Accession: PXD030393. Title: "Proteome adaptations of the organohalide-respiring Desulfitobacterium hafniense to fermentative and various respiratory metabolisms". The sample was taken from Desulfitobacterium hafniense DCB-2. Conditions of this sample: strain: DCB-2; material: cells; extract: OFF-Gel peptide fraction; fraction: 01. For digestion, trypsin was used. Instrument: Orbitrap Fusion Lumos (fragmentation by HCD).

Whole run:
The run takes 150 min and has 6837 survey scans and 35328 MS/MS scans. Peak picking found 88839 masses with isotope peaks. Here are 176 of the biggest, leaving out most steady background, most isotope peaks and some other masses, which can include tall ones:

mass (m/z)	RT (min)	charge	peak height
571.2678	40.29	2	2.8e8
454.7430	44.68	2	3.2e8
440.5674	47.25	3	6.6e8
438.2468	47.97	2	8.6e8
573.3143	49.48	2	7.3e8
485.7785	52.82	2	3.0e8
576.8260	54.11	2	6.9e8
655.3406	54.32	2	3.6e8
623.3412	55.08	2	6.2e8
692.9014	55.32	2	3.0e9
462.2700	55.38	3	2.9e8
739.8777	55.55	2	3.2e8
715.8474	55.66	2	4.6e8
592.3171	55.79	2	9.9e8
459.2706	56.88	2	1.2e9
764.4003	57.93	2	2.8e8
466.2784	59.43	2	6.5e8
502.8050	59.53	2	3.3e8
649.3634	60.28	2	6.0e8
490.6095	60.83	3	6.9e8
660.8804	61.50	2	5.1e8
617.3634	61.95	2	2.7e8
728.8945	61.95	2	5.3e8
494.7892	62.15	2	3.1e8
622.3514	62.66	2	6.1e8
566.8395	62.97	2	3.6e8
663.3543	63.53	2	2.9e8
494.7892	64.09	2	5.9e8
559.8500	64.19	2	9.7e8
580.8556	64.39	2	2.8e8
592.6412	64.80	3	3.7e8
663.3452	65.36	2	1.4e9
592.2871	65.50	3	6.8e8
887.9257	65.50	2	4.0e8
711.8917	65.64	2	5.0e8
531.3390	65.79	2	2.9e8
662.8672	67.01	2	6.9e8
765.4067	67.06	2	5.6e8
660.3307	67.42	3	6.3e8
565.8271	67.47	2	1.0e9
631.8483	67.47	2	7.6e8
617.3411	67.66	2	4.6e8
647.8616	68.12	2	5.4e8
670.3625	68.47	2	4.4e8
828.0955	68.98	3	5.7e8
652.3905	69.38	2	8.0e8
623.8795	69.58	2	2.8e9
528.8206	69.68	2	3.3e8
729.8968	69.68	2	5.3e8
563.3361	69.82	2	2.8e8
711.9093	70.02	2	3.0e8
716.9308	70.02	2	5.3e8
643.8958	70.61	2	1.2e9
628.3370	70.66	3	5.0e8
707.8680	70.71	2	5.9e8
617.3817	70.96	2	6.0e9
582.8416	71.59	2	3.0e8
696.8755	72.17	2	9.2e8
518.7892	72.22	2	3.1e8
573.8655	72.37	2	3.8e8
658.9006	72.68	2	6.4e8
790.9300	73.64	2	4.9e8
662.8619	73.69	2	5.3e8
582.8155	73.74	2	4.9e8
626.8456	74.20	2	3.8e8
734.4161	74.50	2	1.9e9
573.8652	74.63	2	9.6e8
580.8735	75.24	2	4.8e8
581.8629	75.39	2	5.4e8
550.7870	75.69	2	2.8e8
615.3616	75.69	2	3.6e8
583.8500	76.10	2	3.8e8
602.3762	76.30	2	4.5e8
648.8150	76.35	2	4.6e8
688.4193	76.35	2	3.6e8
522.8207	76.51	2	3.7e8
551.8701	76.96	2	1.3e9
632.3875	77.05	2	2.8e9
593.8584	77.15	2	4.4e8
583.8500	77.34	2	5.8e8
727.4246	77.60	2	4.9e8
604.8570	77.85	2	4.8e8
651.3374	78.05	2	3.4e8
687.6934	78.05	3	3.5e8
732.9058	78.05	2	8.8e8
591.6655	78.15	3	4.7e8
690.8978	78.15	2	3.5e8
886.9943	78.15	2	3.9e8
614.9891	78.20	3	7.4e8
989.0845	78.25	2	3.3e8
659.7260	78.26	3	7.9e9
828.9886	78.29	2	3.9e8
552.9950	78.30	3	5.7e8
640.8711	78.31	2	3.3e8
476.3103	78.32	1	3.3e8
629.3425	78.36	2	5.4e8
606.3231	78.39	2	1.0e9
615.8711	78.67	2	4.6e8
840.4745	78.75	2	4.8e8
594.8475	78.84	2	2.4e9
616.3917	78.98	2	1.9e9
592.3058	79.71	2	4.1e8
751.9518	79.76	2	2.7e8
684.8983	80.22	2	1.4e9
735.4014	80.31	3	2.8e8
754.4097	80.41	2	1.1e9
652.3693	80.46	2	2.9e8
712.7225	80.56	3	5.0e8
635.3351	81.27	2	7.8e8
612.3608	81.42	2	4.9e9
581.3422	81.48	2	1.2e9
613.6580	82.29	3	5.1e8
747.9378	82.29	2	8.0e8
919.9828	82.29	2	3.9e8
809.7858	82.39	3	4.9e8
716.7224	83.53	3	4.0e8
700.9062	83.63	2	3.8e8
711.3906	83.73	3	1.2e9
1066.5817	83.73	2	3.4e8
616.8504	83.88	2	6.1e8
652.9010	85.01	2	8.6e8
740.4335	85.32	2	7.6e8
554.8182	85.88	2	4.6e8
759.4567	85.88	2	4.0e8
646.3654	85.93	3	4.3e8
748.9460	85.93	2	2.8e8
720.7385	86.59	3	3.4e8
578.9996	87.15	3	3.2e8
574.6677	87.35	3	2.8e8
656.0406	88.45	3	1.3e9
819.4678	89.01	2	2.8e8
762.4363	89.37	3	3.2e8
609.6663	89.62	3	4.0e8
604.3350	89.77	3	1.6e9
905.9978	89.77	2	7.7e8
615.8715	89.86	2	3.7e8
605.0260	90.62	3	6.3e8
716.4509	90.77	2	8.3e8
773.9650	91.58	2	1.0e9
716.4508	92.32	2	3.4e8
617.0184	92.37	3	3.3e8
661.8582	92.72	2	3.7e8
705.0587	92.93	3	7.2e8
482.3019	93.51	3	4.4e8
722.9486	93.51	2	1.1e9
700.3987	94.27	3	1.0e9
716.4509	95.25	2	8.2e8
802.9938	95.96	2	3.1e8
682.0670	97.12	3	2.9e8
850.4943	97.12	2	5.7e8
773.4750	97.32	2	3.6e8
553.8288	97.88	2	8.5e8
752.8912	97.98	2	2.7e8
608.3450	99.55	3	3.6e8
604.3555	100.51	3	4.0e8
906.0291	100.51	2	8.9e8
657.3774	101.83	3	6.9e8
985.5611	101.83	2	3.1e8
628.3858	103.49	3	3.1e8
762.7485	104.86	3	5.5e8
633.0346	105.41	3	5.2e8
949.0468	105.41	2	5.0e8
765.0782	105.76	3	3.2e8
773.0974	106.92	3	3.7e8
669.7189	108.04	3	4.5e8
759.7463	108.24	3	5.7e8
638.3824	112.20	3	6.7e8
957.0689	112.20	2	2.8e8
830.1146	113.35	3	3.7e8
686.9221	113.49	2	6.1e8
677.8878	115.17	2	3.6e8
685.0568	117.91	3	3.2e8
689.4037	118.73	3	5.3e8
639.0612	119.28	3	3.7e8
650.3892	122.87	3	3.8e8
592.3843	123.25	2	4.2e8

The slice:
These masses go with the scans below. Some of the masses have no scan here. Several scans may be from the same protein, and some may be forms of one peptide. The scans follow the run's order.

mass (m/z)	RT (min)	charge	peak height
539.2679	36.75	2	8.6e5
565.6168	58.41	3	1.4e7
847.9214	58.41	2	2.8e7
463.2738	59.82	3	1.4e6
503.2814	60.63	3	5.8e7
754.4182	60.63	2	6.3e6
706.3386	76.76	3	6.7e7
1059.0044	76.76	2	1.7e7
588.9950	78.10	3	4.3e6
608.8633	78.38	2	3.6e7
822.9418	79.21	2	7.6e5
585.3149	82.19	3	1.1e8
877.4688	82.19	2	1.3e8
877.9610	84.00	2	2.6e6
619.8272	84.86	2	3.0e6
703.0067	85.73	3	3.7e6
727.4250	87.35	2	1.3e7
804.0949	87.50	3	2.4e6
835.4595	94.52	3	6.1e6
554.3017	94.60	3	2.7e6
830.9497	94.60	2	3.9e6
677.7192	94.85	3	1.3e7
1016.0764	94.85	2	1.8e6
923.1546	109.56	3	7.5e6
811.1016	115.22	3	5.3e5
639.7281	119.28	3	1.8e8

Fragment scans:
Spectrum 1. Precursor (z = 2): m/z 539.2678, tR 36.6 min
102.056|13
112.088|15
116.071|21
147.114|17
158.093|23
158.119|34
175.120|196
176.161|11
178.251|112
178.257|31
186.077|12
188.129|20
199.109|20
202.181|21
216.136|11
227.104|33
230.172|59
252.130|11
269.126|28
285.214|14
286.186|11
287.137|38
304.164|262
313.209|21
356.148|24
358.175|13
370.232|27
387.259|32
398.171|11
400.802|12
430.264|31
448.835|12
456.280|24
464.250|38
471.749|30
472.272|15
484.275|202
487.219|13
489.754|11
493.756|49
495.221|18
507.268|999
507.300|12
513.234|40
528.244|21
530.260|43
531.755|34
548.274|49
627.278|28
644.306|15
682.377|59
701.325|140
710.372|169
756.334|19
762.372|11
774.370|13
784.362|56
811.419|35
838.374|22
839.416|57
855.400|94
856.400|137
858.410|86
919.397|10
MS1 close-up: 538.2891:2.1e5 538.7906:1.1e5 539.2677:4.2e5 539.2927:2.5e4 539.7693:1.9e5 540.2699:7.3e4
Likeliest peptide: (tmt)-M(ox)GNPEER 0.99
From: tetrahydrofolate synthase (Dhaf_4360, B8FVG3)
Annotation:
175.120 y1+
304.164 y2+
530.260 y4+
644.306 y5+
701.325 y6+
548.274 b3+
774.370 b5+
158.093 y1-NH3+
287.137 y2-NH3+
513.234 y4-NH3+
627.278 y5-NH3+
370.232 b2-CH4SO+
484.275 b3-CH4SO+
710.372 b5-CH4SO+
839.416 b6-CH4SO+
507.268 p-CH4SO++
269.126 internal-GNP
356.148 internal-PEE
398.171 internal-GNPE
102.056 immonium E
112.088 immonium R-NH3
230.172 intact tag

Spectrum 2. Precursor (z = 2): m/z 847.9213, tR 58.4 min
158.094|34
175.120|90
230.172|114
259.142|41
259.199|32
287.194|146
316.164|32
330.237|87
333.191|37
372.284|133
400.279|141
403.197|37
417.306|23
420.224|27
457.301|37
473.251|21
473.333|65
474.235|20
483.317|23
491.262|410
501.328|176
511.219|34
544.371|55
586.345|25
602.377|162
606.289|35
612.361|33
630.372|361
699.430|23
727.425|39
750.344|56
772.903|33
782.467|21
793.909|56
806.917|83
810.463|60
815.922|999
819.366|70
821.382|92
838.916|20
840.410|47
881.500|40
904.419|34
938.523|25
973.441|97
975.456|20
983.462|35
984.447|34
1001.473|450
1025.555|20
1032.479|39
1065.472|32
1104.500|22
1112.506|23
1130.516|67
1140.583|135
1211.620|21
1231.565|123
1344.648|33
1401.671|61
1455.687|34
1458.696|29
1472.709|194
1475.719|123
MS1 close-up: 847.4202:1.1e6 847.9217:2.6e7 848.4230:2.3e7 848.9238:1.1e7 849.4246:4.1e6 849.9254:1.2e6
Likeliest peptide: (tmt)-GLTEPM(ox)AGSDASGTR 0.99
From: Acyl-CoA dehydrogenase domain protein (Dhaf_2863, B8FXG7)
Annotation:
175.120 y1+
333.191 y3+
420.224 y4+
491.262 y5+
606.289 y6+
750.344 y8+
821.382 y9+
1065.472 y11+
287.194 b1+
400.279 b2+
501.328 b3+
630.372 b4+
727.425 b5+
158.094 y1-NH3+
259.142 y2-NH3+
316.164 y3-NH3+
403.197 y4-NH3+
473.251 y5-H2O+
474.235 y5-NH3+
904.419 y10-CH4SO+
1001.473 y11-CH4SO+
1130.516 y12-CH4SO+
1231.565 y13-CH4SO+
483.317 b3-H2O+
612.361 b4-H2O+
810.463 b6-CH4SO+
881.500 b7-CH4SO+
938.523 b8-CH4SO+
1025.555 b9-CH4SO+
1140.583 b10-CH4SO+
1211.620 b11-CH4SO+
1344.648 b12-H2O+
1401.671 b13-H2O+
259.199 a1+
372.284 a2+
473.333 a3+
602.377 a4+
699.430 a5+
815.922 p-CH4SO++
838.916 p-H2O++
230.172 intact tag

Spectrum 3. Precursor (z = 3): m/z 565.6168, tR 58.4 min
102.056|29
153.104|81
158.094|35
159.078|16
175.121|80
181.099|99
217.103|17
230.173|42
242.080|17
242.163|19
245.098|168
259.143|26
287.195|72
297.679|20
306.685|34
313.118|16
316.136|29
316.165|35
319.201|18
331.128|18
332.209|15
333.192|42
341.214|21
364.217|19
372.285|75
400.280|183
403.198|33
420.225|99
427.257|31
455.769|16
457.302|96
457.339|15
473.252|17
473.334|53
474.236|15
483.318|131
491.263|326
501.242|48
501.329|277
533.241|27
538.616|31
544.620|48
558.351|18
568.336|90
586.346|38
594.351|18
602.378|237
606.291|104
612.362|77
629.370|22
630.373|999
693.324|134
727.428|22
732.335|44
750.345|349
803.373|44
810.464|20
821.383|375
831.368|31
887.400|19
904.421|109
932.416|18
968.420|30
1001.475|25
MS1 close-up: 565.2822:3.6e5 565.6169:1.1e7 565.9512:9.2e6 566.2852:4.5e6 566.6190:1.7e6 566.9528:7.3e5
Same neutral mass as scan 2, in a different charge state and at about the same time. Recurring here: scan 2's b5+, y1+, y3+, y4+, y5+, y6+, y8+ and y9+.
Likeliest peptide: (tmt)-GLTEPM(ox)AGSDASGTR 0.99
From: Acyl-CoA dehydrogenase domain protein (Dhaf_2863, B8FXG7)
Annotation:
175.121 y1+
333.192 y3+
420.225 y4+
491.263 y5+
606.291 y6+
693.324 y7+
750.345 y8+
821.383 y9+
968.420 y10+
533.241 y11++
287.195 b1+
400.280 b2+
501.329 b3+
630.373 b4+
727.428 b5+
158.094 y1-NH3+
259.143 y2-NH3+
316.165 y3-NH3+
403.198 y4-NH3+
473.252 y5-H2O+
474.236 y5-NH3+
732.335 y8-H2O+
803.373 y9-H2O+
904.421 y10-CH4SO+
1001.475 y11-CH4SO+
501.242 y11-CH4SO++
483.318 b3-H2O+
612.362 b4-H2O+
810.464 b6-CH4SO+
372.285 a2+
473.334 a3+
602.378 a4+
159.078 internal-AS
217.103 internal-PM(ox)-CO
245.098 internal-PM(ox)
316.136 internal-PM(ox)A
331.128 internal-AGSD
102.056 immonium E
230.173 intact tag

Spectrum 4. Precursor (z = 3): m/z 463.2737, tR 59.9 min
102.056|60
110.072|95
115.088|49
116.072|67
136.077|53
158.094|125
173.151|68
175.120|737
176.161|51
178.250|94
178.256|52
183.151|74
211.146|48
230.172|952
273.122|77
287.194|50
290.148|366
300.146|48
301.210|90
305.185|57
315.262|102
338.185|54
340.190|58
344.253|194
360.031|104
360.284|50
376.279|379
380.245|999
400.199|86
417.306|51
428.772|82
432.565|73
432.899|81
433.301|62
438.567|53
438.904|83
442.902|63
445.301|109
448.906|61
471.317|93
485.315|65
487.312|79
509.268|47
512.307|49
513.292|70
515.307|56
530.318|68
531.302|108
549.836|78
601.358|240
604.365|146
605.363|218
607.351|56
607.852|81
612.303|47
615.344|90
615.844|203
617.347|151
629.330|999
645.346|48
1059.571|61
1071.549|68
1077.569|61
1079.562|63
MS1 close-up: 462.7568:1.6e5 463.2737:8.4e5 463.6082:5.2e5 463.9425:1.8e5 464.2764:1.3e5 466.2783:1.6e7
Likeliest peptide: (tmt)-GK(tmt)DPLEDR 0.99
From: Anthranilate synthase (Dhaf_4375, B8FVH8)
Annotation:
175.120 y1+
290.148 y2+
629.330 y5+
287.194 b1+
380.245 b3++
428.772 b4++
485.315 b5++
549.836 b6++
607.351 b7++
158.094 y1-NH3+
273.122 y2-NH3+
612.303 y5-NH3+
340.190 internal-PLE
102.056 immonium E
230.172 intact tag
607.852 b7++ isotope

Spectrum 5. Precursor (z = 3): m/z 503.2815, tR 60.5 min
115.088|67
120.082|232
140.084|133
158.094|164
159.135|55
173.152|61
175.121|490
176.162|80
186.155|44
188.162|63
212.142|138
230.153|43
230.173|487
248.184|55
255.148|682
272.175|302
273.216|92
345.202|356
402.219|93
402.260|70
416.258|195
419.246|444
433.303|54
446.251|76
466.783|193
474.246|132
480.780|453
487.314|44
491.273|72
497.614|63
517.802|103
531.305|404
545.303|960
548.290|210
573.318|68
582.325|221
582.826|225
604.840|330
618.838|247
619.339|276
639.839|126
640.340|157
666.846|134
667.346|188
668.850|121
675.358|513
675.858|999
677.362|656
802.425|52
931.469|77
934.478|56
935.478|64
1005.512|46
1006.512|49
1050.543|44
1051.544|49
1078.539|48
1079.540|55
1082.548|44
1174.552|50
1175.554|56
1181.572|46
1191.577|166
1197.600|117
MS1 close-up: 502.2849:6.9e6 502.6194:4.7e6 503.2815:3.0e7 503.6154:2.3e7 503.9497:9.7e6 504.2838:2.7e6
Likeliest peptide: (tmt)-DEK(tmt)EEFPR 0.99
From: Acyl-CoA dehydrogenase domain protein (Dhaf_2863, B8FXG7)
Annotation:
175.121 y1+
272.175 y2+
419.246 y3+
548.290 y4+
517.802 y6++
582.325 y7++
345.202 b1+
474.246 b2+
416.258 b3++
480.780 b4++
545.303 b5++
618.838 b6++
158.094 y1-NH3+
255.148 y2-NH3+
402.219 y3-NH3+
573.318 y7-H2O++
446.251 a2+
487.314 internal-EK(tmt)
120.082 immonium F
230.173 intact tag
582.826 y7++ isotope
619.339 b6++ isotope

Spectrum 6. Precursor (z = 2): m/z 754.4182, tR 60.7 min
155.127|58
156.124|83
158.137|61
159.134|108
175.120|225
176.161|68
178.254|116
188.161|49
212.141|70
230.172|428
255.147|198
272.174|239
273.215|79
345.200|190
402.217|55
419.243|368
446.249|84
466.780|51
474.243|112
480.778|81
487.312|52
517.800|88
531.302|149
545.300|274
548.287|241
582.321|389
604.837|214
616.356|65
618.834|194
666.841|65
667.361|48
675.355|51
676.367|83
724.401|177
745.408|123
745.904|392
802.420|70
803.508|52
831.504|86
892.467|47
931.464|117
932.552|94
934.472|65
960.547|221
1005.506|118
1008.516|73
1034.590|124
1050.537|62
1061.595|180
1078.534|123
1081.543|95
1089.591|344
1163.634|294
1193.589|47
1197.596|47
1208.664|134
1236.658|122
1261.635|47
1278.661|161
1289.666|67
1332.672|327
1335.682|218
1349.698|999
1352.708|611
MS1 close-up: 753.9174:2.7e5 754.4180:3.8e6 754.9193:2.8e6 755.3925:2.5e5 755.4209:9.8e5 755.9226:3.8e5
Same neutral mass as scan 5, in a different charge state and at about the same time. The peaks in common include that scan's b5++, b6++, y1+, y2+, y3+, y4+, y6++ and y7++.
Likeliest peptide: (tmt)-DEK(tmt)EEFPR 0.99
From: Acyl-CoA dehydrogenase domain protein (Dhaf_2863, B8FXG7)
Annotation:
175.120 y1+
272.174 y2+
419.243 y3+
548.287 y4+
1034.590 y6+
517.800 y6++
1163.634 y7+
582.321 y7++
345.200 b1+
474.243 b2+
831.504 b3+
960.547 b4+
480.778 b4++
1089.591 b5+
545.300 b5++
1236.658 b6+
618.834 b6++
667.361 b7++
255.147 y2-NH3+
402.217 y3-NH3+
446.249 a2+
803.508 a3+
932.552 a4+
1061.595 a5+
1208.664 a6+
745.408 p-H2O++
745.904 p-NH3++
487.312 internal-EK(tmt)
616.356 internal-EK(tmt)E
230.172 intact tag

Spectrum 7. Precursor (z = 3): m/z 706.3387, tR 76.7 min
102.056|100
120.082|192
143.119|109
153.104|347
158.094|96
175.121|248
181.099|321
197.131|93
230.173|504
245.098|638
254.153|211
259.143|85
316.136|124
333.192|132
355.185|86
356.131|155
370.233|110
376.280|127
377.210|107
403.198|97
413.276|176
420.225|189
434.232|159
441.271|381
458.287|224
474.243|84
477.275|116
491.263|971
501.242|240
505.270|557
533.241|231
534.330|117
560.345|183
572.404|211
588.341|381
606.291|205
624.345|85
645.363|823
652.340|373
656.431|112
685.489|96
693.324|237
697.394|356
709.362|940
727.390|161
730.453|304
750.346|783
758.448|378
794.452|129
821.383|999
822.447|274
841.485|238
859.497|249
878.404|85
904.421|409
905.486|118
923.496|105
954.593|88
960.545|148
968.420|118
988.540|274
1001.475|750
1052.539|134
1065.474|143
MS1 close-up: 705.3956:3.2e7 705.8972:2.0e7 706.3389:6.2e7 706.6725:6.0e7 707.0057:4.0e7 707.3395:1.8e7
Relative to scan 3, this peptide measures about 422.17 Da heavier. The peaks in common include that scan's y4+, y5+, y6+, y7+, y8+, y9+, y10+ and y11++. Moved by the same mass: scan 3's b1+ to 709.362 (b5+ here), b2+ to 822.447 (b6+ here), b3+ to 923.496 (b7+ here), b4+ to 1052.539 (b8+ here).
Likeliest peptide: (tmt)-M(ox)GAFGLTEPM(ox)AGSDASGTR 0.99
From: Acyl-CoA dehydrogenase domain protein (Dhaf_2863, B8FXG7)
Annotation:
175.121 y1+
333.192 y3+
420.225 y4+
491.263 y5+
606.291 y6+
693.324 y7+
750.346 y8+
821.383 y9+
968.420 y10+
1065.474 y11+
533.241 y11++
377.210 b1+
434.232 b2+
505.270 b3+
652.340 b4+
709.362 b5+
822.447 b6+
923.496 b7+
1052.539 b8+
158.094 y1-NH3+
259.143 y2-NH3+
403.198 y4-NH3+
904.421 y10-CH4SO+
1001.475 y11-CH4SO+
501.242 y11-CH4SO++
370.233 b2-CH4SO+
441.271 b3-CH4SO+
588.341 b4-CH4SO+
645.363 b5-CH4SO+
758.448 b6-CH4SO+
859.497 b7-CH4SO+
905.486 b7-H2O+
988.540 b8-CH4SO+
477.275 a3+
624.345 a4+
794.452 a6+
245.098 internal-PM(ox)
316.136 internal-PM(ox)A
102.056 immonium E
120.082 immonium F
230.173 intact tag

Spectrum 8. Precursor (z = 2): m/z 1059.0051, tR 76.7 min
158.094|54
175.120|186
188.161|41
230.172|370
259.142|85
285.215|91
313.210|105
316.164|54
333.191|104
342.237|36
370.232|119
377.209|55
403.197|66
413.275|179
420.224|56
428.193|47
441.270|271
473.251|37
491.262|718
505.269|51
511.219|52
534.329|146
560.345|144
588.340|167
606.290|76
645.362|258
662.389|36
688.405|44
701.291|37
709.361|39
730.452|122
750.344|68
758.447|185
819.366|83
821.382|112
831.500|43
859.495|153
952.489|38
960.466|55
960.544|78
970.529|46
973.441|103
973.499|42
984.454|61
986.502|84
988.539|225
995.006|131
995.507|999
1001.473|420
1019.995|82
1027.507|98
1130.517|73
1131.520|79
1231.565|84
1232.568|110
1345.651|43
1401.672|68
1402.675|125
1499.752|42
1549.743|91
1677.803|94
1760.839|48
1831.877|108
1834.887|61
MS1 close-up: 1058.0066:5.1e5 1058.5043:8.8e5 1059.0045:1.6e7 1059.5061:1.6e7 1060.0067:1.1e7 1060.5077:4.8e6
Same neutral mass as scan 7, at another charge and at about the same time. Shared peaks include that scan's b5+, y1+, y3+, y4+, y5+, y6+, y8+ and y9+.
Likeliest peptide: (tmt)-M(ox)GAFGLTEPM(ox)AGSDASGTR 0.99
From: Acyl-CoA dehydrogenase domain protein (Dhaf_2863, B8FXG7)
Annotation:
175.120 y1+
333.191 y3+
420.224 y4+
491.262 y5+
606.290 y6+
750.344 y8+
821.382 y9+
377.209 b1+
505.269 b3+
709.361 b5+
158.094 y1-NH3+
259.142 y2-NH3+
316.164 y3-NH3+
403.197 y4-NH3+
473.251 y5-H2O+
1001.473 y11-CH4SO+
1130.517 y12-CH4SO+
1231.565 y13-CH4SO+
1401.672 y15-CH4SO+
370.232 b2-CH4SO+
441.270 b3-CH4SO+
588.340 b4-CH4SO+
645.362 b5-CH4SO+
758.447 b6-CH4SO+
859.495 b7-CH4SO+
988.539 b8-CH4SO+
230.172 intact tag
1131.520 y12-CH4SO+ isotope
1232.568 y13-CH4SO+ isotope

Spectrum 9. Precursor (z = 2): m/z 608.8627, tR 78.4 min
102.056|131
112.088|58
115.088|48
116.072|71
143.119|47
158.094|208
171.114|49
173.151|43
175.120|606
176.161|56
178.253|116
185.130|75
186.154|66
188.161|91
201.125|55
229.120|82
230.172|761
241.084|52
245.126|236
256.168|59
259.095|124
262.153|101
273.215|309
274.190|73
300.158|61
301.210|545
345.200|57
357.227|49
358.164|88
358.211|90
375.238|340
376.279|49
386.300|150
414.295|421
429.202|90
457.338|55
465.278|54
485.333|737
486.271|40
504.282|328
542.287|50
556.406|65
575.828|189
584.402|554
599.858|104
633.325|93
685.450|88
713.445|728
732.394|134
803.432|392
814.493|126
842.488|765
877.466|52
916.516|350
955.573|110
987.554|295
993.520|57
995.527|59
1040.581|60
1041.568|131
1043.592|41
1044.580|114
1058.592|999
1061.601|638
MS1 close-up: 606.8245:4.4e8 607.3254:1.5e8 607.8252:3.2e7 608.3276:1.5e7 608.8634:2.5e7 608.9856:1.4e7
Likeliest peptide: (tmt)-AIAVEELSR 0.99
From: Acyl-CoA dehydrogenase domain protein (Dhaf_2863, B8FXG7)
Annotation:
175.120 y1+
262.153 y2+
375.238 y3+
504.282 y4+
633.325 y5+
732.394 y6+
803.432 y7+
916.516 y8+
301.210 b1+
414.295 b2+
485.333 b3+
584.402 b4+
713.445 b5+
842.488 b6+
955.573 b7+
158.094 y1-NH3+
245.126 y2-NH3+
357.227 y3-H2O+
358.211 y3-NH3+
486.271 y4-H2O+
273.215 a1+
386.300 a2+
457.338 a3+
556.406 a4+
685.450 a5+
814.493 a6+
599.858 p-H2O++
143.119 internal-AV-CO
171.114 internal-AV
185.130 internal-IA
201.125 internal-LS
229.120 internal-VE
241.084 internal-EE-H2O
259.095 internal-EE
300.158 internal-AVE
358.164 internal-VEE
429.202 internal-AVEE
102.056 immonium E
112.088 immonium R-NH3
230.172 intact tag

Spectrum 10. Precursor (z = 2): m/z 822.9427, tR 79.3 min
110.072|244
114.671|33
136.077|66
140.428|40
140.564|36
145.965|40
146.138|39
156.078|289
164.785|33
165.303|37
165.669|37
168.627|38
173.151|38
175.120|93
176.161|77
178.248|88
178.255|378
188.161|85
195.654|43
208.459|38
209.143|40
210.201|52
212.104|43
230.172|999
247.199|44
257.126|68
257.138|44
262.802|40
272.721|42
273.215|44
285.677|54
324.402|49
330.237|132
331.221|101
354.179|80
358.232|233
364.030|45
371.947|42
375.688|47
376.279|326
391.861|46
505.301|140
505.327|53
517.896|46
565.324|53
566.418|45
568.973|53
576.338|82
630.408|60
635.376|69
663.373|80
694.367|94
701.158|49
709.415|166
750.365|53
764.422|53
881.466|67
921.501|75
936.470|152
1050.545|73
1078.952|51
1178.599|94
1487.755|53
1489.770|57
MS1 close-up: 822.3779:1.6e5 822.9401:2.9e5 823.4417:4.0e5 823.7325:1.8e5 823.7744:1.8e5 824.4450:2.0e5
Likeliest peptide: (tmt)-QFASTGDAFDK(tmt) 0.99
From: Phage tape measure protein (Dhaf_4807, B8FZ50)
Annotation:
376.279 y1+
709.415 y4+
881.466 y6+
358.232 b1+
505.301 b2+
576.338 b3+
663.373 b4+
764.422 b5+
936.470 b7+
330.237 a1+
635.376 a4+
230.172 intact tag

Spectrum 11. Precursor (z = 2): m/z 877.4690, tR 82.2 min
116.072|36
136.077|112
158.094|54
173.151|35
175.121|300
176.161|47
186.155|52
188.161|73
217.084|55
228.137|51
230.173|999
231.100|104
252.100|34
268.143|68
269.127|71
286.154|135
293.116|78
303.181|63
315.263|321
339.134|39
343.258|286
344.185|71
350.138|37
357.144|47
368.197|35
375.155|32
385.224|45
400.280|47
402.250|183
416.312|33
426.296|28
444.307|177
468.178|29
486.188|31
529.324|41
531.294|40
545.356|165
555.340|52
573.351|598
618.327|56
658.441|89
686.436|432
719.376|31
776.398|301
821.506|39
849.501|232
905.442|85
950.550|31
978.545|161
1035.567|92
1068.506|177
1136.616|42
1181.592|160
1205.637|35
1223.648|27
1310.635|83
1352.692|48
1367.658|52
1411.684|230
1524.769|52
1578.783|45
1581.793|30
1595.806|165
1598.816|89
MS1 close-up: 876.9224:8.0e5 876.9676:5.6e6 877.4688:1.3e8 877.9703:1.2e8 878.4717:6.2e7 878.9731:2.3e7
Likeliest peptide: (tmt)-ITEIYEGTSEVQR 0.99
From: Acyl-CoA dehydrogenase domain protein (Dhaf_2863, B8FXG7)
Annotation:
175.121 y1+
303.181 y2+
402.250 y3+
531.294 y4+
618.327 y5+
719.376 y6+
776.398 y7+
905.442 y8+
1068.506 y9+
1181.592 y10+
1310.635 y11+
1411.684 y12+
343.258 b1+
444.307 b2+
573.351 b3+
686.436 b4+
849.501 b5+
978.545 b6+
1035.567 b7+
1136.616 b8+
1223.648 b9+
1352.692 b10+
158.094 y1-NH3+
286.154 y2-NH3+
385.224 y3-NH3+
426.296 b2-H2O+
555.340 b3-H2O+
1205.637 b9-H2O+
315.263 a1+
416.312 a2+
545.356 a3+
658.441 a4+
821.506 a5+
950.550 a6+
217.084 internal-SE
228.137 internal-VQ
231.100 internal-TE
293.116 internal-YE
344.185 internal-TEI
350.138 internal-YEG
375.155 internal-EGTS
136.077 immonium Y
230.173 intact tag

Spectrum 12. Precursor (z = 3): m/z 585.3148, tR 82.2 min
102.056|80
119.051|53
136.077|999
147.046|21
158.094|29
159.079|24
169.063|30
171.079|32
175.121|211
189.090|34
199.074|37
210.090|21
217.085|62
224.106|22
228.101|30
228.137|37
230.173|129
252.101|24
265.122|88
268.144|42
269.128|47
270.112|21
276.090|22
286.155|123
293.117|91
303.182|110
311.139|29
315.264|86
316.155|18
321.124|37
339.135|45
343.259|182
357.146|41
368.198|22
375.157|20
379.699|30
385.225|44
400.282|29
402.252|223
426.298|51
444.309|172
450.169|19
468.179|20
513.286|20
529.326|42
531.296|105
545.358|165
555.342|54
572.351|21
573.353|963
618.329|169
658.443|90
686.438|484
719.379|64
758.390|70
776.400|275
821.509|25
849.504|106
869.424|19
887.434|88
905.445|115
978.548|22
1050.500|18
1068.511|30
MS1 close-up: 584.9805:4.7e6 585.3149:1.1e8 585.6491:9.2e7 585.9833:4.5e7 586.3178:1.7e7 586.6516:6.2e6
The same neutral mass as scan 11, in a different charge state and at about the same time. Recurring here: that scan's y2+, y3+, y4+, y5+, y6+, y7+, y8+ and y9+.
Likeliest peptide: (tmt)-ITEIYEGTSEVQR 0.99
From: Acyl-CoA dehydrogenase domain protein (Dhaf_2863, B8FXG7)
Annotation:
175.121 y1+
303.182 y2+
402.252 y3+
531.296 y4+
618.329 y5+
719.379 y6+
776.400 y7+
905.445 y8+
1068.511 y9+
343.259 b1+
444.309 b2+
573.353 b3+
686.438 b4+
849.504 b5+
978.548 b6+
158.094 y1-NH3+
286.155 y2-NH3+
385.225 y3-NH3+
513.286 y4-H2O+
758.390 y7-H2O+
379.699 y7-H2O++
887.434 y8-H2O+
1050.500 y9-H2O+
426.298 b2-H2O+
555.342 b3-H2O+
315.264 a1+
545.358 a3+
658.443 a4+
821.509 a5+
159.079 internal-GT
171.079 internal-TS-H2O
189.090 internal-TS
199.074 internal-SE-H2O
217.085 internal-SE
228.137 internal-VQ
265.122 internal-YE-CO
293.117 internal-YE
316.155 internal-SEV
375.157 internal-EGTS
102.056 immonium E
136.077 immonium Y
230.173 intact tag

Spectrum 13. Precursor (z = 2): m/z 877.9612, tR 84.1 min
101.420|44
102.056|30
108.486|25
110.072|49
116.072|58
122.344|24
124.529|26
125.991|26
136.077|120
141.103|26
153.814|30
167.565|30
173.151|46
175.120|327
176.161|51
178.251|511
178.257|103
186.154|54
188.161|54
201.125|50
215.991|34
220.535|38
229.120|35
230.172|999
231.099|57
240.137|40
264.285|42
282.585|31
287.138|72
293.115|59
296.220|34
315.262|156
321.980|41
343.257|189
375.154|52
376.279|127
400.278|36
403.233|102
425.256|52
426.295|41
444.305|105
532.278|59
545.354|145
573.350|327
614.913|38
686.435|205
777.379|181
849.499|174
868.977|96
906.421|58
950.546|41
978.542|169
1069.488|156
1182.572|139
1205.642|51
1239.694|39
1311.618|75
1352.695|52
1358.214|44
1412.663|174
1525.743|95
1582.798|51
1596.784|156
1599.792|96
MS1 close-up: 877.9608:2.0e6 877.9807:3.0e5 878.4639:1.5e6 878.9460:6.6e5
Compared with scan 11, the neutral mass is about 0.98 Da heavier. Shared peaks include scan 11's b1+, b2+, b3+, b4+, b5+, b6+, b10+ and y1+. Moved by the same mass: scan 11's y3+ to 403.233, y4+ to 532.278, y7+ to 777.379, y8+ to 906.421, y9+ to 1069.488.
Likeliest peptide: (tmt)-ITEIYEGTSEVQ(deam)R 0.99
From: Acyl-CoA dehydrogenase domain protein (Dhaf_2863, B8FXG7)
Annotation:
175.120 y1+
403.233 y3+
532.278 y4+
777.379 y7+
906.421 y8+
1069.488 y9+
1182.572 y10+
1311.618 y11+
1412.663 y12+
343.257 b1+
444.305 b2+
573.350 b3+
686.435 b4+
849.499 b5+
978.542 b6+
1352.695 b10+
287.138 y2-NH3+
426.295 b2-H2O+
1205.642 b9-H2O+
315.262 a1+
545.354 a3+
950.546 a6+
201.125 internal-EV-CO
229.120 internal-EV
231.099 internal-TE
293.115 internal-YE
375.154 internal-EGTS
102.056 immonium E
136.077 immonium Y
230.172 intact tag

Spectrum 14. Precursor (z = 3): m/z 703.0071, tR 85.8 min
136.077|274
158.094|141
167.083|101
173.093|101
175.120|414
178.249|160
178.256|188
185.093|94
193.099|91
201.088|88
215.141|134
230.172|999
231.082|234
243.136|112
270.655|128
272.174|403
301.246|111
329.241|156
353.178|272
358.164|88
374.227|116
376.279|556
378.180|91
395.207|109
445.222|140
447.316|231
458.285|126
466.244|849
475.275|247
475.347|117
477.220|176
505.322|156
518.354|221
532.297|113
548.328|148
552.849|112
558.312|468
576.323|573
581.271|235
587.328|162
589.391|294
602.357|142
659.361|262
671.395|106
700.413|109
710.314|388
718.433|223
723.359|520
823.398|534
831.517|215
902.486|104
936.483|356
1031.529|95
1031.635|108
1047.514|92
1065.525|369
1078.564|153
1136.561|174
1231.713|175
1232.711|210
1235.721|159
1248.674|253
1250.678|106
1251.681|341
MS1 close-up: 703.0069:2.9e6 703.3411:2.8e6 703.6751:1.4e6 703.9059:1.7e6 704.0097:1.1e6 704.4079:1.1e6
Likeliest peptide: (tmt)-GSTTM(ox)M(ox)TAEILEDAGYR 0.99
From: tetrahydrofolate synthase (Dhaf_4360, B8FVG3)
Annotation:
175.120 y1+
395.207 y3+
466.244 y4+
581.271 y5+
710.314 y6+
823.398 y7+
936.483 y8+
1065.525 y9+
1136.561 y10+
374.227 b2+
475.275 b3+
576.323 b4+
723.359 b5+
158.094 y1-NH3+
378.180 y3-NH3+
1047.514 y9-H2O+
558.312 b4-H2O+
659.361 b5-CH4SO+
548.328 a4+
173.093 internal-TA
201.088 internal-AE
215.141 internal-EI-CO
243.136 internal-EI
358.164 internal-LED
136.077 immonium Y
230.172 intact tag

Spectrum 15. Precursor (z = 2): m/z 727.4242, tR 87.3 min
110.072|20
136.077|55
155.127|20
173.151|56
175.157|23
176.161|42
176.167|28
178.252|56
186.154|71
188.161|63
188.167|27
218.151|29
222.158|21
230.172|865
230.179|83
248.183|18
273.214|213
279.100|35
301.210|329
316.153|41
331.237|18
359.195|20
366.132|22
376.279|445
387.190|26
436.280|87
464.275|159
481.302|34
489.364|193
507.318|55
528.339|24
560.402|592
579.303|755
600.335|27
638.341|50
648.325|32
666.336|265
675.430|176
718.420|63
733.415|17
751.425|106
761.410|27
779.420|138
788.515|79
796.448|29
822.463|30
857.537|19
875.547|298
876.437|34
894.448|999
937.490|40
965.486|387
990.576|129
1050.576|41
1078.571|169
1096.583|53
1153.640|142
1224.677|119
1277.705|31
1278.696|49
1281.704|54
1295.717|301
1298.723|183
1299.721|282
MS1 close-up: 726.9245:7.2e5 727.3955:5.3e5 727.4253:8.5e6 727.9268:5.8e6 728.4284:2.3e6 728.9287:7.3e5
Likeliest peptide: (tmt)-AYDSLDALK(tmt) 0.99
From: Anthranilate synthase (Dhaf_4375, B8FVH8)
Annotation:
376.279 y1+
489.364 y2+
560.402 y3+
675.430 y4+
788.515 y5+
875.547 y6+
990.576 y7+
1153.640 y8+
301.210 b1+
464.275 b2+
579.303 b3+
666.336 b4+
779.420 b5+
894.448 b6+
965.486 b7+
1078.571 b8+
857.537 y6-H2O+
648.325 b4-H2O+
761.410 b5-H2O+
876.437 b6-H2O+
273.214 a1+
436.280 a2+
638.341 a4+
751.425 a5+
937.490 a7+
1050.576 a8+
718.420 p-H2O++
279.100 internal-YD
316.153 internal-DSL
366.132 internal-YDS
387.190 internal-SLDA
136.077 immonium Y
230.172 intact tag

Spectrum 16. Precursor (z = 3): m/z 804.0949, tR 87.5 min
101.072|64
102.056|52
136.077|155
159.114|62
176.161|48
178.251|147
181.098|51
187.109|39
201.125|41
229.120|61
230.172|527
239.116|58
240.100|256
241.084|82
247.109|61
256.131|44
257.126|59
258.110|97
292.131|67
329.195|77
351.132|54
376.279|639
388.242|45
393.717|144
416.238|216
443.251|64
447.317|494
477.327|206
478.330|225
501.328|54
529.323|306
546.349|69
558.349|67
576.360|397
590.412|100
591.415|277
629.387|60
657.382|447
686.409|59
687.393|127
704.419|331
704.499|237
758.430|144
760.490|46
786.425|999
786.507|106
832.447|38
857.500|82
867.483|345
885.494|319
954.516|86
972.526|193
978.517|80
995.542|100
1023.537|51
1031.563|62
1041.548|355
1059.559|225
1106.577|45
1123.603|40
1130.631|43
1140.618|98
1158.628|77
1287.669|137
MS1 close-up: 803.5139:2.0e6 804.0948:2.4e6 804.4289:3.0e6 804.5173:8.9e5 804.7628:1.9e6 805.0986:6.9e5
Likeliest peptide: (tmt)-GELQEVSSVEQQYQEAK(tmt) 0.99
From: tetrahydrofolate synthase (Dhaf_4360, B8FVG3)
Annotation:
376.279 y1+
447.317 y2+
576.360 y3+
704.419 y4+
867.483 y5+
995.542 y6+
1123.603 y7+
416.238 b2+
529.323 b3+
657.382 b4+
786.425 b5+
885.494 b6+
972.526 b7+
1059.559 b8+
1158.628 b9+
1287.669 b10+
558.349 y3-H2O+
686.409 y4-H2O+
687.393 y4-NH3+
978.517 y6-NH3+
1106.577 y7-NH3+
954.516 b7-H2O+
1041.548 b8-H2O+
1140.618 b9-H2O+
388.242 a2+
501.328 a3+
629.387 a4+
758.430 a5+
857.500 a6+
1031.563 a8+
1130.631 a9+
159.114 internal-VS-CO
187.109 internal-VS
201.125 internal-EV-CO
229.120 internal-EV
240.100 internal-QE-H2O
257.126 internal-QQ
258.110 internal-QE
292.131 internal-QY
101.072 immonium Q
102.056 immonium E
136.077 immonium Y
230.172 intact tag

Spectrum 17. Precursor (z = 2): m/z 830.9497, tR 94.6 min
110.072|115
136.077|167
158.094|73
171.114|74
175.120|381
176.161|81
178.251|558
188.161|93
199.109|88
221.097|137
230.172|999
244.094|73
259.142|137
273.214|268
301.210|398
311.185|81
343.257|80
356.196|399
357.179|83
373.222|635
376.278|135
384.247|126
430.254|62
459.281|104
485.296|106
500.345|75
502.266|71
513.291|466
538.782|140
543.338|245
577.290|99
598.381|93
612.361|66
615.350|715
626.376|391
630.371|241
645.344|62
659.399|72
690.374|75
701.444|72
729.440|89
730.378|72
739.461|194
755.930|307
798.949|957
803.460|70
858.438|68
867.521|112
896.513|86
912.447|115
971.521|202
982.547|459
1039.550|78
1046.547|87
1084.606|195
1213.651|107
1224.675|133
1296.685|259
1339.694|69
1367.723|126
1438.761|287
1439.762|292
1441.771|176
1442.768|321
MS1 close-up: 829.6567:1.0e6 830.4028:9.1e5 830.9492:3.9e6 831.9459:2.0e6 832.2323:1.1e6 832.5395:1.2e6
Likeliest peptide: (tmt)-AM(ox)EILQDLEPTR 0.99
From: Anthranilate synthase (Dhaf_4375, B8FVH8)
Annotation:
175.120 y1+
373.222 y3+
502.266 y4+
615.350 y5+
730.378 y6+
858.438 y7+
971.521 y8+
1084.606 y9+
1213.651 y10+
301.210 b1+
577.290 b3+
690.374 b4+
803.460 b5+
1046.547 b7+
158.094 y1-NH3+
259.142 y2-NH3+
356.196 y3-NH3+
357.179 y6-NH3++
1296.685 y11-CH4SO+
384.247 b2-CH4SO+
513.291 b3-CH4SO+
626.376 b4-CH4SO+
739.461 b5-CH4SO+
867.521 b6-CH4SO+
982.547 b7-CH4SO+
1224.675 b9-CH4SO+
1367.723 b10-H2O+
273.214 a1+
798.949 p-CH4SO++
230.172 intact tag

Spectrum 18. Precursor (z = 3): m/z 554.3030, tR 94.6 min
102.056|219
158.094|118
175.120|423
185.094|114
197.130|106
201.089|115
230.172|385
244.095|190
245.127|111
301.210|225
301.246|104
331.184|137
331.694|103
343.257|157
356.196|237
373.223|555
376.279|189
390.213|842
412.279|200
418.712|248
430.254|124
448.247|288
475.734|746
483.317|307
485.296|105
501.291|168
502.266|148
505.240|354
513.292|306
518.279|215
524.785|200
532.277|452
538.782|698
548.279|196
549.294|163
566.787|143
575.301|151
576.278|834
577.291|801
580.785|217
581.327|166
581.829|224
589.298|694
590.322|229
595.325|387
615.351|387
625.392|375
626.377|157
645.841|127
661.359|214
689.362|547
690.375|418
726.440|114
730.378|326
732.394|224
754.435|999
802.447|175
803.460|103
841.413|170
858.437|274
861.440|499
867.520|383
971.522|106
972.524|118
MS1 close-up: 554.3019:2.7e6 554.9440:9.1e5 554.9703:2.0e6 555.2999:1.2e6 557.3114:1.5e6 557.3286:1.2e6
The same neutral mass as scan 17, at another charge and at about the same time. The peaks in common include scan 17's b5+, y1+, y3+, y4+, y5+, y6+, y7+ and y8+.
Likeliest peptide: (tmt)-AM(ox)EILQDLEPTR 0.99
From: Anthranilate synthase (Dhaf_4375, B8FVH8)
Annotation:
175.120 y1+
373.223 y3+
502.266 y4+
615.351 y5+
730.378 y6+
858.437 y7+
971.522 y8+
301.210 b1+
448.247 b2+
577.291 b3+
690.375 b4+
803.460 b5+
158.094 y1-NH3+
356.196 y3-NH3+
841.413 y7-NH3+
513.292 b3-CH4SO+
626.377 b4-CH4SO+
867.520 b6-CH4SO+
549.294 a3+
102.056 immonium E
230.172 intact tag
972.524 y8+ isotope

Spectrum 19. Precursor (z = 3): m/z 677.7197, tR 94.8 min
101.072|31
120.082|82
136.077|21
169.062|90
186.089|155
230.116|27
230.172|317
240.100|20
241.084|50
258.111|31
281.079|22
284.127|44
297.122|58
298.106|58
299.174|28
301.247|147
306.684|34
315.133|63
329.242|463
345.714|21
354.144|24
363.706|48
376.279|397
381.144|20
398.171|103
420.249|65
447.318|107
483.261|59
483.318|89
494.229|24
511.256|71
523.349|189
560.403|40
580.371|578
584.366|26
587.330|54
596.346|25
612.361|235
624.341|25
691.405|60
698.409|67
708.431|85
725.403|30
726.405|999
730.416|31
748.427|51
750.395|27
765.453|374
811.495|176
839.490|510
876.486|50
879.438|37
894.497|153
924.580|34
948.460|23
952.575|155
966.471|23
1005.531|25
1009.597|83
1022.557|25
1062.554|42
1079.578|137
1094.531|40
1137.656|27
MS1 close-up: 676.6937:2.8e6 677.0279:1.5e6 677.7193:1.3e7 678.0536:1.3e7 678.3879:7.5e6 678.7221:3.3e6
Likeliest peptide: (tmt)-VPGENLLGQEGQGFK(tmt) 0.99
From: Acyl-CoA dehydrogenase domain protein (Dhaf_2863, B8FXG7)
Annotation:
376.279 y1+
523.349 y2+
580.371 y3+
708.431 y4+
765.453 y5+
894.497 y6+
1022.557 y7+
1079.578 y8+
329.242 b1+
483.318 b3+
612.361 b4+
726.405 b5+
839.490 b6+
952.575 b7+
1009.597 b8+
1137.656 b9+
691.405 y4-NH3+
748.427 y5-NH3+
876.486 y6-H2O+
1005.531 y7-NH3+
1062.554 y8-NH3+
301.247 a1+
584.366 a4+
698.409 a5+
811.495 a6+
924.580 a7+
186.089 internal-GQ
230.116 internal-QE-CO
240.100 internal-QE-H2O
258.111 internal-QE
284.127 internal-PGE
297.122 internal-GQE-H2O
299.174 internal-LGQ
315.133 internal-GQE
398.171 internal-PGEN
511.256 internal-PGENL
624.341 internal-PGENLL
101.072 immonium Q
120.082 immonium F
230.172 intact tag
Probably mixed in: (tmt)-IEDYESAGFTQIAK(tmt), 3+, precursor 677.37. Ions: y2+ 447.318, y3+ 560.403, b3+ 587.330, b4+ 750.395, b5+ 879.438, b6+ 966.471, b8+ 1094.531

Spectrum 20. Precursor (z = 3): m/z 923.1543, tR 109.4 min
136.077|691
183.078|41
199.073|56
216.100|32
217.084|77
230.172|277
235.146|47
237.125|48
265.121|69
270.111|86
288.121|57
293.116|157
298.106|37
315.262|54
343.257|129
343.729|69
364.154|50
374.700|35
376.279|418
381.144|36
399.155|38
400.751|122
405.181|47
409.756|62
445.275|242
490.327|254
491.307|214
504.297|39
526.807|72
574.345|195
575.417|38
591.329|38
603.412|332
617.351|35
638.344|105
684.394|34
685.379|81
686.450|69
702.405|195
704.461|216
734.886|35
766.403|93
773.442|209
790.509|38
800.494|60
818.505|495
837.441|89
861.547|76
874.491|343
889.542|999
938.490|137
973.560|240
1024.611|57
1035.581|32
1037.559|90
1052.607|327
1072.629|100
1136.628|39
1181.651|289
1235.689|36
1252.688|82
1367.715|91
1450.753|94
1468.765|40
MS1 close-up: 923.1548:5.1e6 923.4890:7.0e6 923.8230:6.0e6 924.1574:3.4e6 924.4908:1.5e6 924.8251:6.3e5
Likeliest peptide: (tmt)-IFITNAYEADTYVVTAQM(ox)DK(tmt) 0.99
From: Acyl-CoA dehydrogenase domain protein (Dhaf_2863, B8FXG7)
Annotation:
376.279 y1+
491.307 y2+
638.344 y3+
766.403 y4+
837.441 y5+
938.490 y6+
1037.559 y7+
1136.628 y8+
343.257 b1+
490.327 b2+
603.412 b3+
704.461 b4+
818.505 b5+
889.542 b6+
1052.607 b7+
1181.651 b8+
1252.688 b9+
1367.715 b10+
1468.765 b11+
574.345 y3-CH4SO+
702.405 y4-CH4SO+
374.700 y4-H2O++
773.442 y5-CH4SO+
874.491 y6-CH4SO+
973.560 y7-CH4SO+
1072.629 y8-CH4SO+
1235.689 y9-CH4SO+
686.450 b4-H2O+
800.494 b5-H2O+
1035.581 b7-NH3+
1450.753 b11-H2O+
315.262 a1+
575.417 a3+
790.509 a5+
861.547 a6+
1024.611 a7+
199.073 internal-DT-H2O
216.100 internal-TN
217.084 internal-DT
237.125 internal-TY-CO
265.121 internal-TY
270.111 internal-ADT-H2O
288.121 internal-ADT
293.116 internal-YE
364.154 internal-AYE
136.077 immonium Y
230.172 intact tag

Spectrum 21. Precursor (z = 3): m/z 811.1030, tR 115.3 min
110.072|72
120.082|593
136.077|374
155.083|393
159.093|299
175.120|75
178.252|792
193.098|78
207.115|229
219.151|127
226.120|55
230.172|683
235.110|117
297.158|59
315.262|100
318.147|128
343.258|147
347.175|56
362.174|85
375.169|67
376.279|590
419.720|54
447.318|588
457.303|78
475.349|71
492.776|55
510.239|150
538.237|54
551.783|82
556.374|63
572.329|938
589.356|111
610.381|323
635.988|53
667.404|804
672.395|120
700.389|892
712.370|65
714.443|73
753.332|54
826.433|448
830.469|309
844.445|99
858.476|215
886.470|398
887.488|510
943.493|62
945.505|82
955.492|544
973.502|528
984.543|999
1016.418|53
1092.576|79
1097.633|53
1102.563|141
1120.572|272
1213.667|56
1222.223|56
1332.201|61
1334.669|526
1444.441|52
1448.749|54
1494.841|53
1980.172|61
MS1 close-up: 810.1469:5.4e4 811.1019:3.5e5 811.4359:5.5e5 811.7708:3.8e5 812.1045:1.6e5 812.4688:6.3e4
Likeliest peptide: (tmt)-INDQWSFVDLPGYGYAK(tmt) 0.99
From: Probable GTP-binding protein EngB (engB, B8FVH0)
Annotation:
376.279 y1+
447.318 y2+
610.381 y3+
667.404 y4+
830.469 y5+
887.488 y6+
984.543 y7+
492.776 y7++
1097.633 y8+
343.258 b1+
457.303 b2+
572.329 b3+
700.389 b4+
886.470 b5+
973.502 b6+
1120.572 b7+
1334.669 b9+
955.492 b6-H2O+
1102.563 b7-H2O+
315.262 a1+
672.395 a4+
858.476 a5+
945.505 a6+
1092.576 a7+
155.083 internal-PG
207.115 internal-SF-CO
235.110 internal-SF
318.147 internal-PGY
362.174 internal-FVD
375.169 internal-PGYG
538.237 internal-PGYGY
120.082 immonium F
136.077 immonium Y
159.093 immonium W
230.172 intact tag

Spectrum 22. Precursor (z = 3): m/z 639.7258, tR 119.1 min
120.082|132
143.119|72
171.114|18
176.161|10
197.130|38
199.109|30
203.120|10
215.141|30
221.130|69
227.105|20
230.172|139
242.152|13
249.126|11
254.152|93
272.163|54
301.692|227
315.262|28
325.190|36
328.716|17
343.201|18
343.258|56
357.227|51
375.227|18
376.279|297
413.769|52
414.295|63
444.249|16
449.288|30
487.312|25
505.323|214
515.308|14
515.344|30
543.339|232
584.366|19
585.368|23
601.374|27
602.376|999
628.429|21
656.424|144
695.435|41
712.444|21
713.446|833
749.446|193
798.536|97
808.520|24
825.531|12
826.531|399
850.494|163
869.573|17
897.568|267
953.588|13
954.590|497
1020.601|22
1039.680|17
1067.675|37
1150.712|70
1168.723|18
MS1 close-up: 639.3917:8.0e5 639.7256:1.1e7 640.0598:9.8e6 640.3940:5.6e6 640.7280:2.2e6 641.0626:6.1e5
Likeliest peptide: (tmt)-LAELGLAGITFPEK(tmt) 0.99
From: Acyl-CoA dehydrogenase domain protein (Dhaf_2863, B8FXG7)
Annotation:
376.279 y1+
505.323 y2+
602.376 y3+
301.692 y3++
749.446 y4+
375.227 y4++
850.494 y5+
1020.601 y7+
343.258 b1+
414.295 b2+
543.339 b3+
656.424 b4+
713.446 b5+
826.531 b6+
897.568 b7+
954.590 b8+
1067.675 b9+
1168.723 b10+
487.312 y2-H2O+
584.366 y3-H2O+
695.435 b5-H2O+
808.520 b6-H2O+
1150.712 b10-H2O+
315.262 a1+
515.344 a3+
628.429 a4+
798.536 a6+
869.573 a7+
1039.680 a9+
143.119 internal-LG-CO
171.114 internal-LG
197.130 internal-IT-H2O
199.109 internal-PE-CO
215.141 internal-IT
221.130 internal-TF-CO
227.105 internal-PE
242.152 internal-GLA
249.126 internal-TF
254.152 internal-GIT-H2O
272.163 internal-GIT
343.201 internal-AGIT
120.082 immonium F
230.172 intact tag

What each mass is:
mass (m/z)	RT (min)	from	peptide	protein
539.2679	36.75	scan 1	(tmt)-M(ox)GNPEER	tetrahydrofolate synthase (B8FVG3)
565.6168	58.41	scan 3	(tmt)-GLTEPM(ox)AGSDASGTR	Acyl-CoA dehydrogenase domain protein (B8FXG7)
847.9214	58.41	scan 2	(tmt)-GLTEPM(ox)AGSDASGTR	Acyl-CoA dehydrogenase domain protein (B8FXG7)
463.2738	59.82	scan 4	(tmt)-GK(tmt)DPLEDR	Anthranilate synthase (B8FVH8)
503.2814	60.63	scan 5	(tmt)-DEK(tmt)EEFPR	Acyl-CoA dehydrogenase domain protein (B8FXG7)
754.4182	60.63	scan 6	(tmt)-DEK(tmt)EEFPR	Acyl-CoA dehydrogenase domain protein (B8FXG7)
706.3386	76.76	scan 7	(tmt)-M(ox)GAFGLTEPM(ox)AGSDASGTR	Acyl-CoA dehydrogenase domain protein (B8FXG7)
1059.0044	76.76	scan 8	(tmt)-M(ox)GAFGLTEPM(ox)AGSDASGTR	Acyl-CoA dehydrogenase domain protein (B8FXG7)
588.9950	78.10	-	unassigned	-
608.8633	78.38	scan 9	(tmt)-AIAVEELSR	Acyl-CoA dehydrogenase domain protein (B8FXG7)
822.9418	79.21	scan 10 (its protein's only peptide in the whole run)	(tmt)-QFASTGDAFDK(tmt)	Phage tape measure protein (B8FZ50) (rests on one peptide)
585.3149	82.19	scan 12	(tmt)-ITEIYEGTSEVQR	Acyl-CoA dehydrogenase domain protein (B8FXG7)
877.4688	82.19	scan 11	(tmt)-ITEIYEGTSEVQR	Acyl-CoA dehydrogenase domain protein (B8FXG7)
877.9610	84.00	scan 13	(tmt)-ITEIYEGTSEVQ(deam)R	Acyl-CoA dehydrogenase domain protein (B8FXG7)
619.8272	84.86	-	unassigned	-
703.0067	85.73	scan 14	(tmt)-GSTTM(ox)M(ox)TAEILEDAGYR	tetrahydrofolate synthase (B8FVG3)
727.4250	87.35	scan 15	(tmt)-AYDSLDALK(tmt)	Anthranilate synthase (B8FVH8)
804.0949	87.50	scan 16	(tmt)-GELQEVSSVEQQYQEAK(tmt)	tetrahydrofolate synthase (B8FVG3)
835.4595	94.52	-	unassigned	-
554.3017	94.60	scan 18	(tmt)-AM(ox)EILQDLEPTR	Anthranilate synthase (B8FVH8)
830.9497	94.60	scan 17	(tmt)-AM(ox)EILQDLEPTR	Anthranilate synthase (B8FVH8)
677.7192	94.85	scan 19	(tmt)-VPGENLLGQEGQGFK(tmt)	Acyl-CoA dehydrogenase domain protein (B8FXG7)
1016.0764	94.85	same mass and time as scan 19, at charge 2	(tmt)-VPGENLLGQEGQGFK(tmt)	Acyl-CoA dehydrogenase domain protein (B8FXG7)
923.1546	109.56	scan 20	(tmt)-IFITNAYEADTYVVTAQM(ox)DK(tmt)	Acyl-CoA dehydrogenase domain protein (B8FXG7)
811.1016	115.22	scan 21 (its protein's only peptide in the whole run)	(tmt)-INDQWSFVDLPGYGYAK(tmt)	engB (rests on one peptide)
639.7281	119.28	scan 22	(tmt)-LAELGLAGITFPEK(tmt)	Acyl-CoA dehydrogenase domain protein (B8FXG7)

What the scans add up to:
- Scans 1, 14 and 16: 3 peptides of tetrahydrofolate synthase (Dhaf_4360, B8FVG3). These scans cover residues 16-32, 57-63 and 76-92 of its 459 residues.
- Scans 2, 3, 5, 6, 7, 8, 9, 11, 12, 13, 19, 20 and 22: 8 peptides of Acyl-CoA dehydrogenase domain protein (Dhaf_2863, B8FXG7). These scans cover residues 32-39, 45-58, 70-78, 120-138, 155-174, 219-233 and 358-370 of its 380 residues.
- Scans 4, 15, 17 and 18: 3 peptides of Anthranilate synthase (Dhaf_4375, B8FVH8). These scans cover residues 303-310, 374-382 and 398-409 of its 477 residues.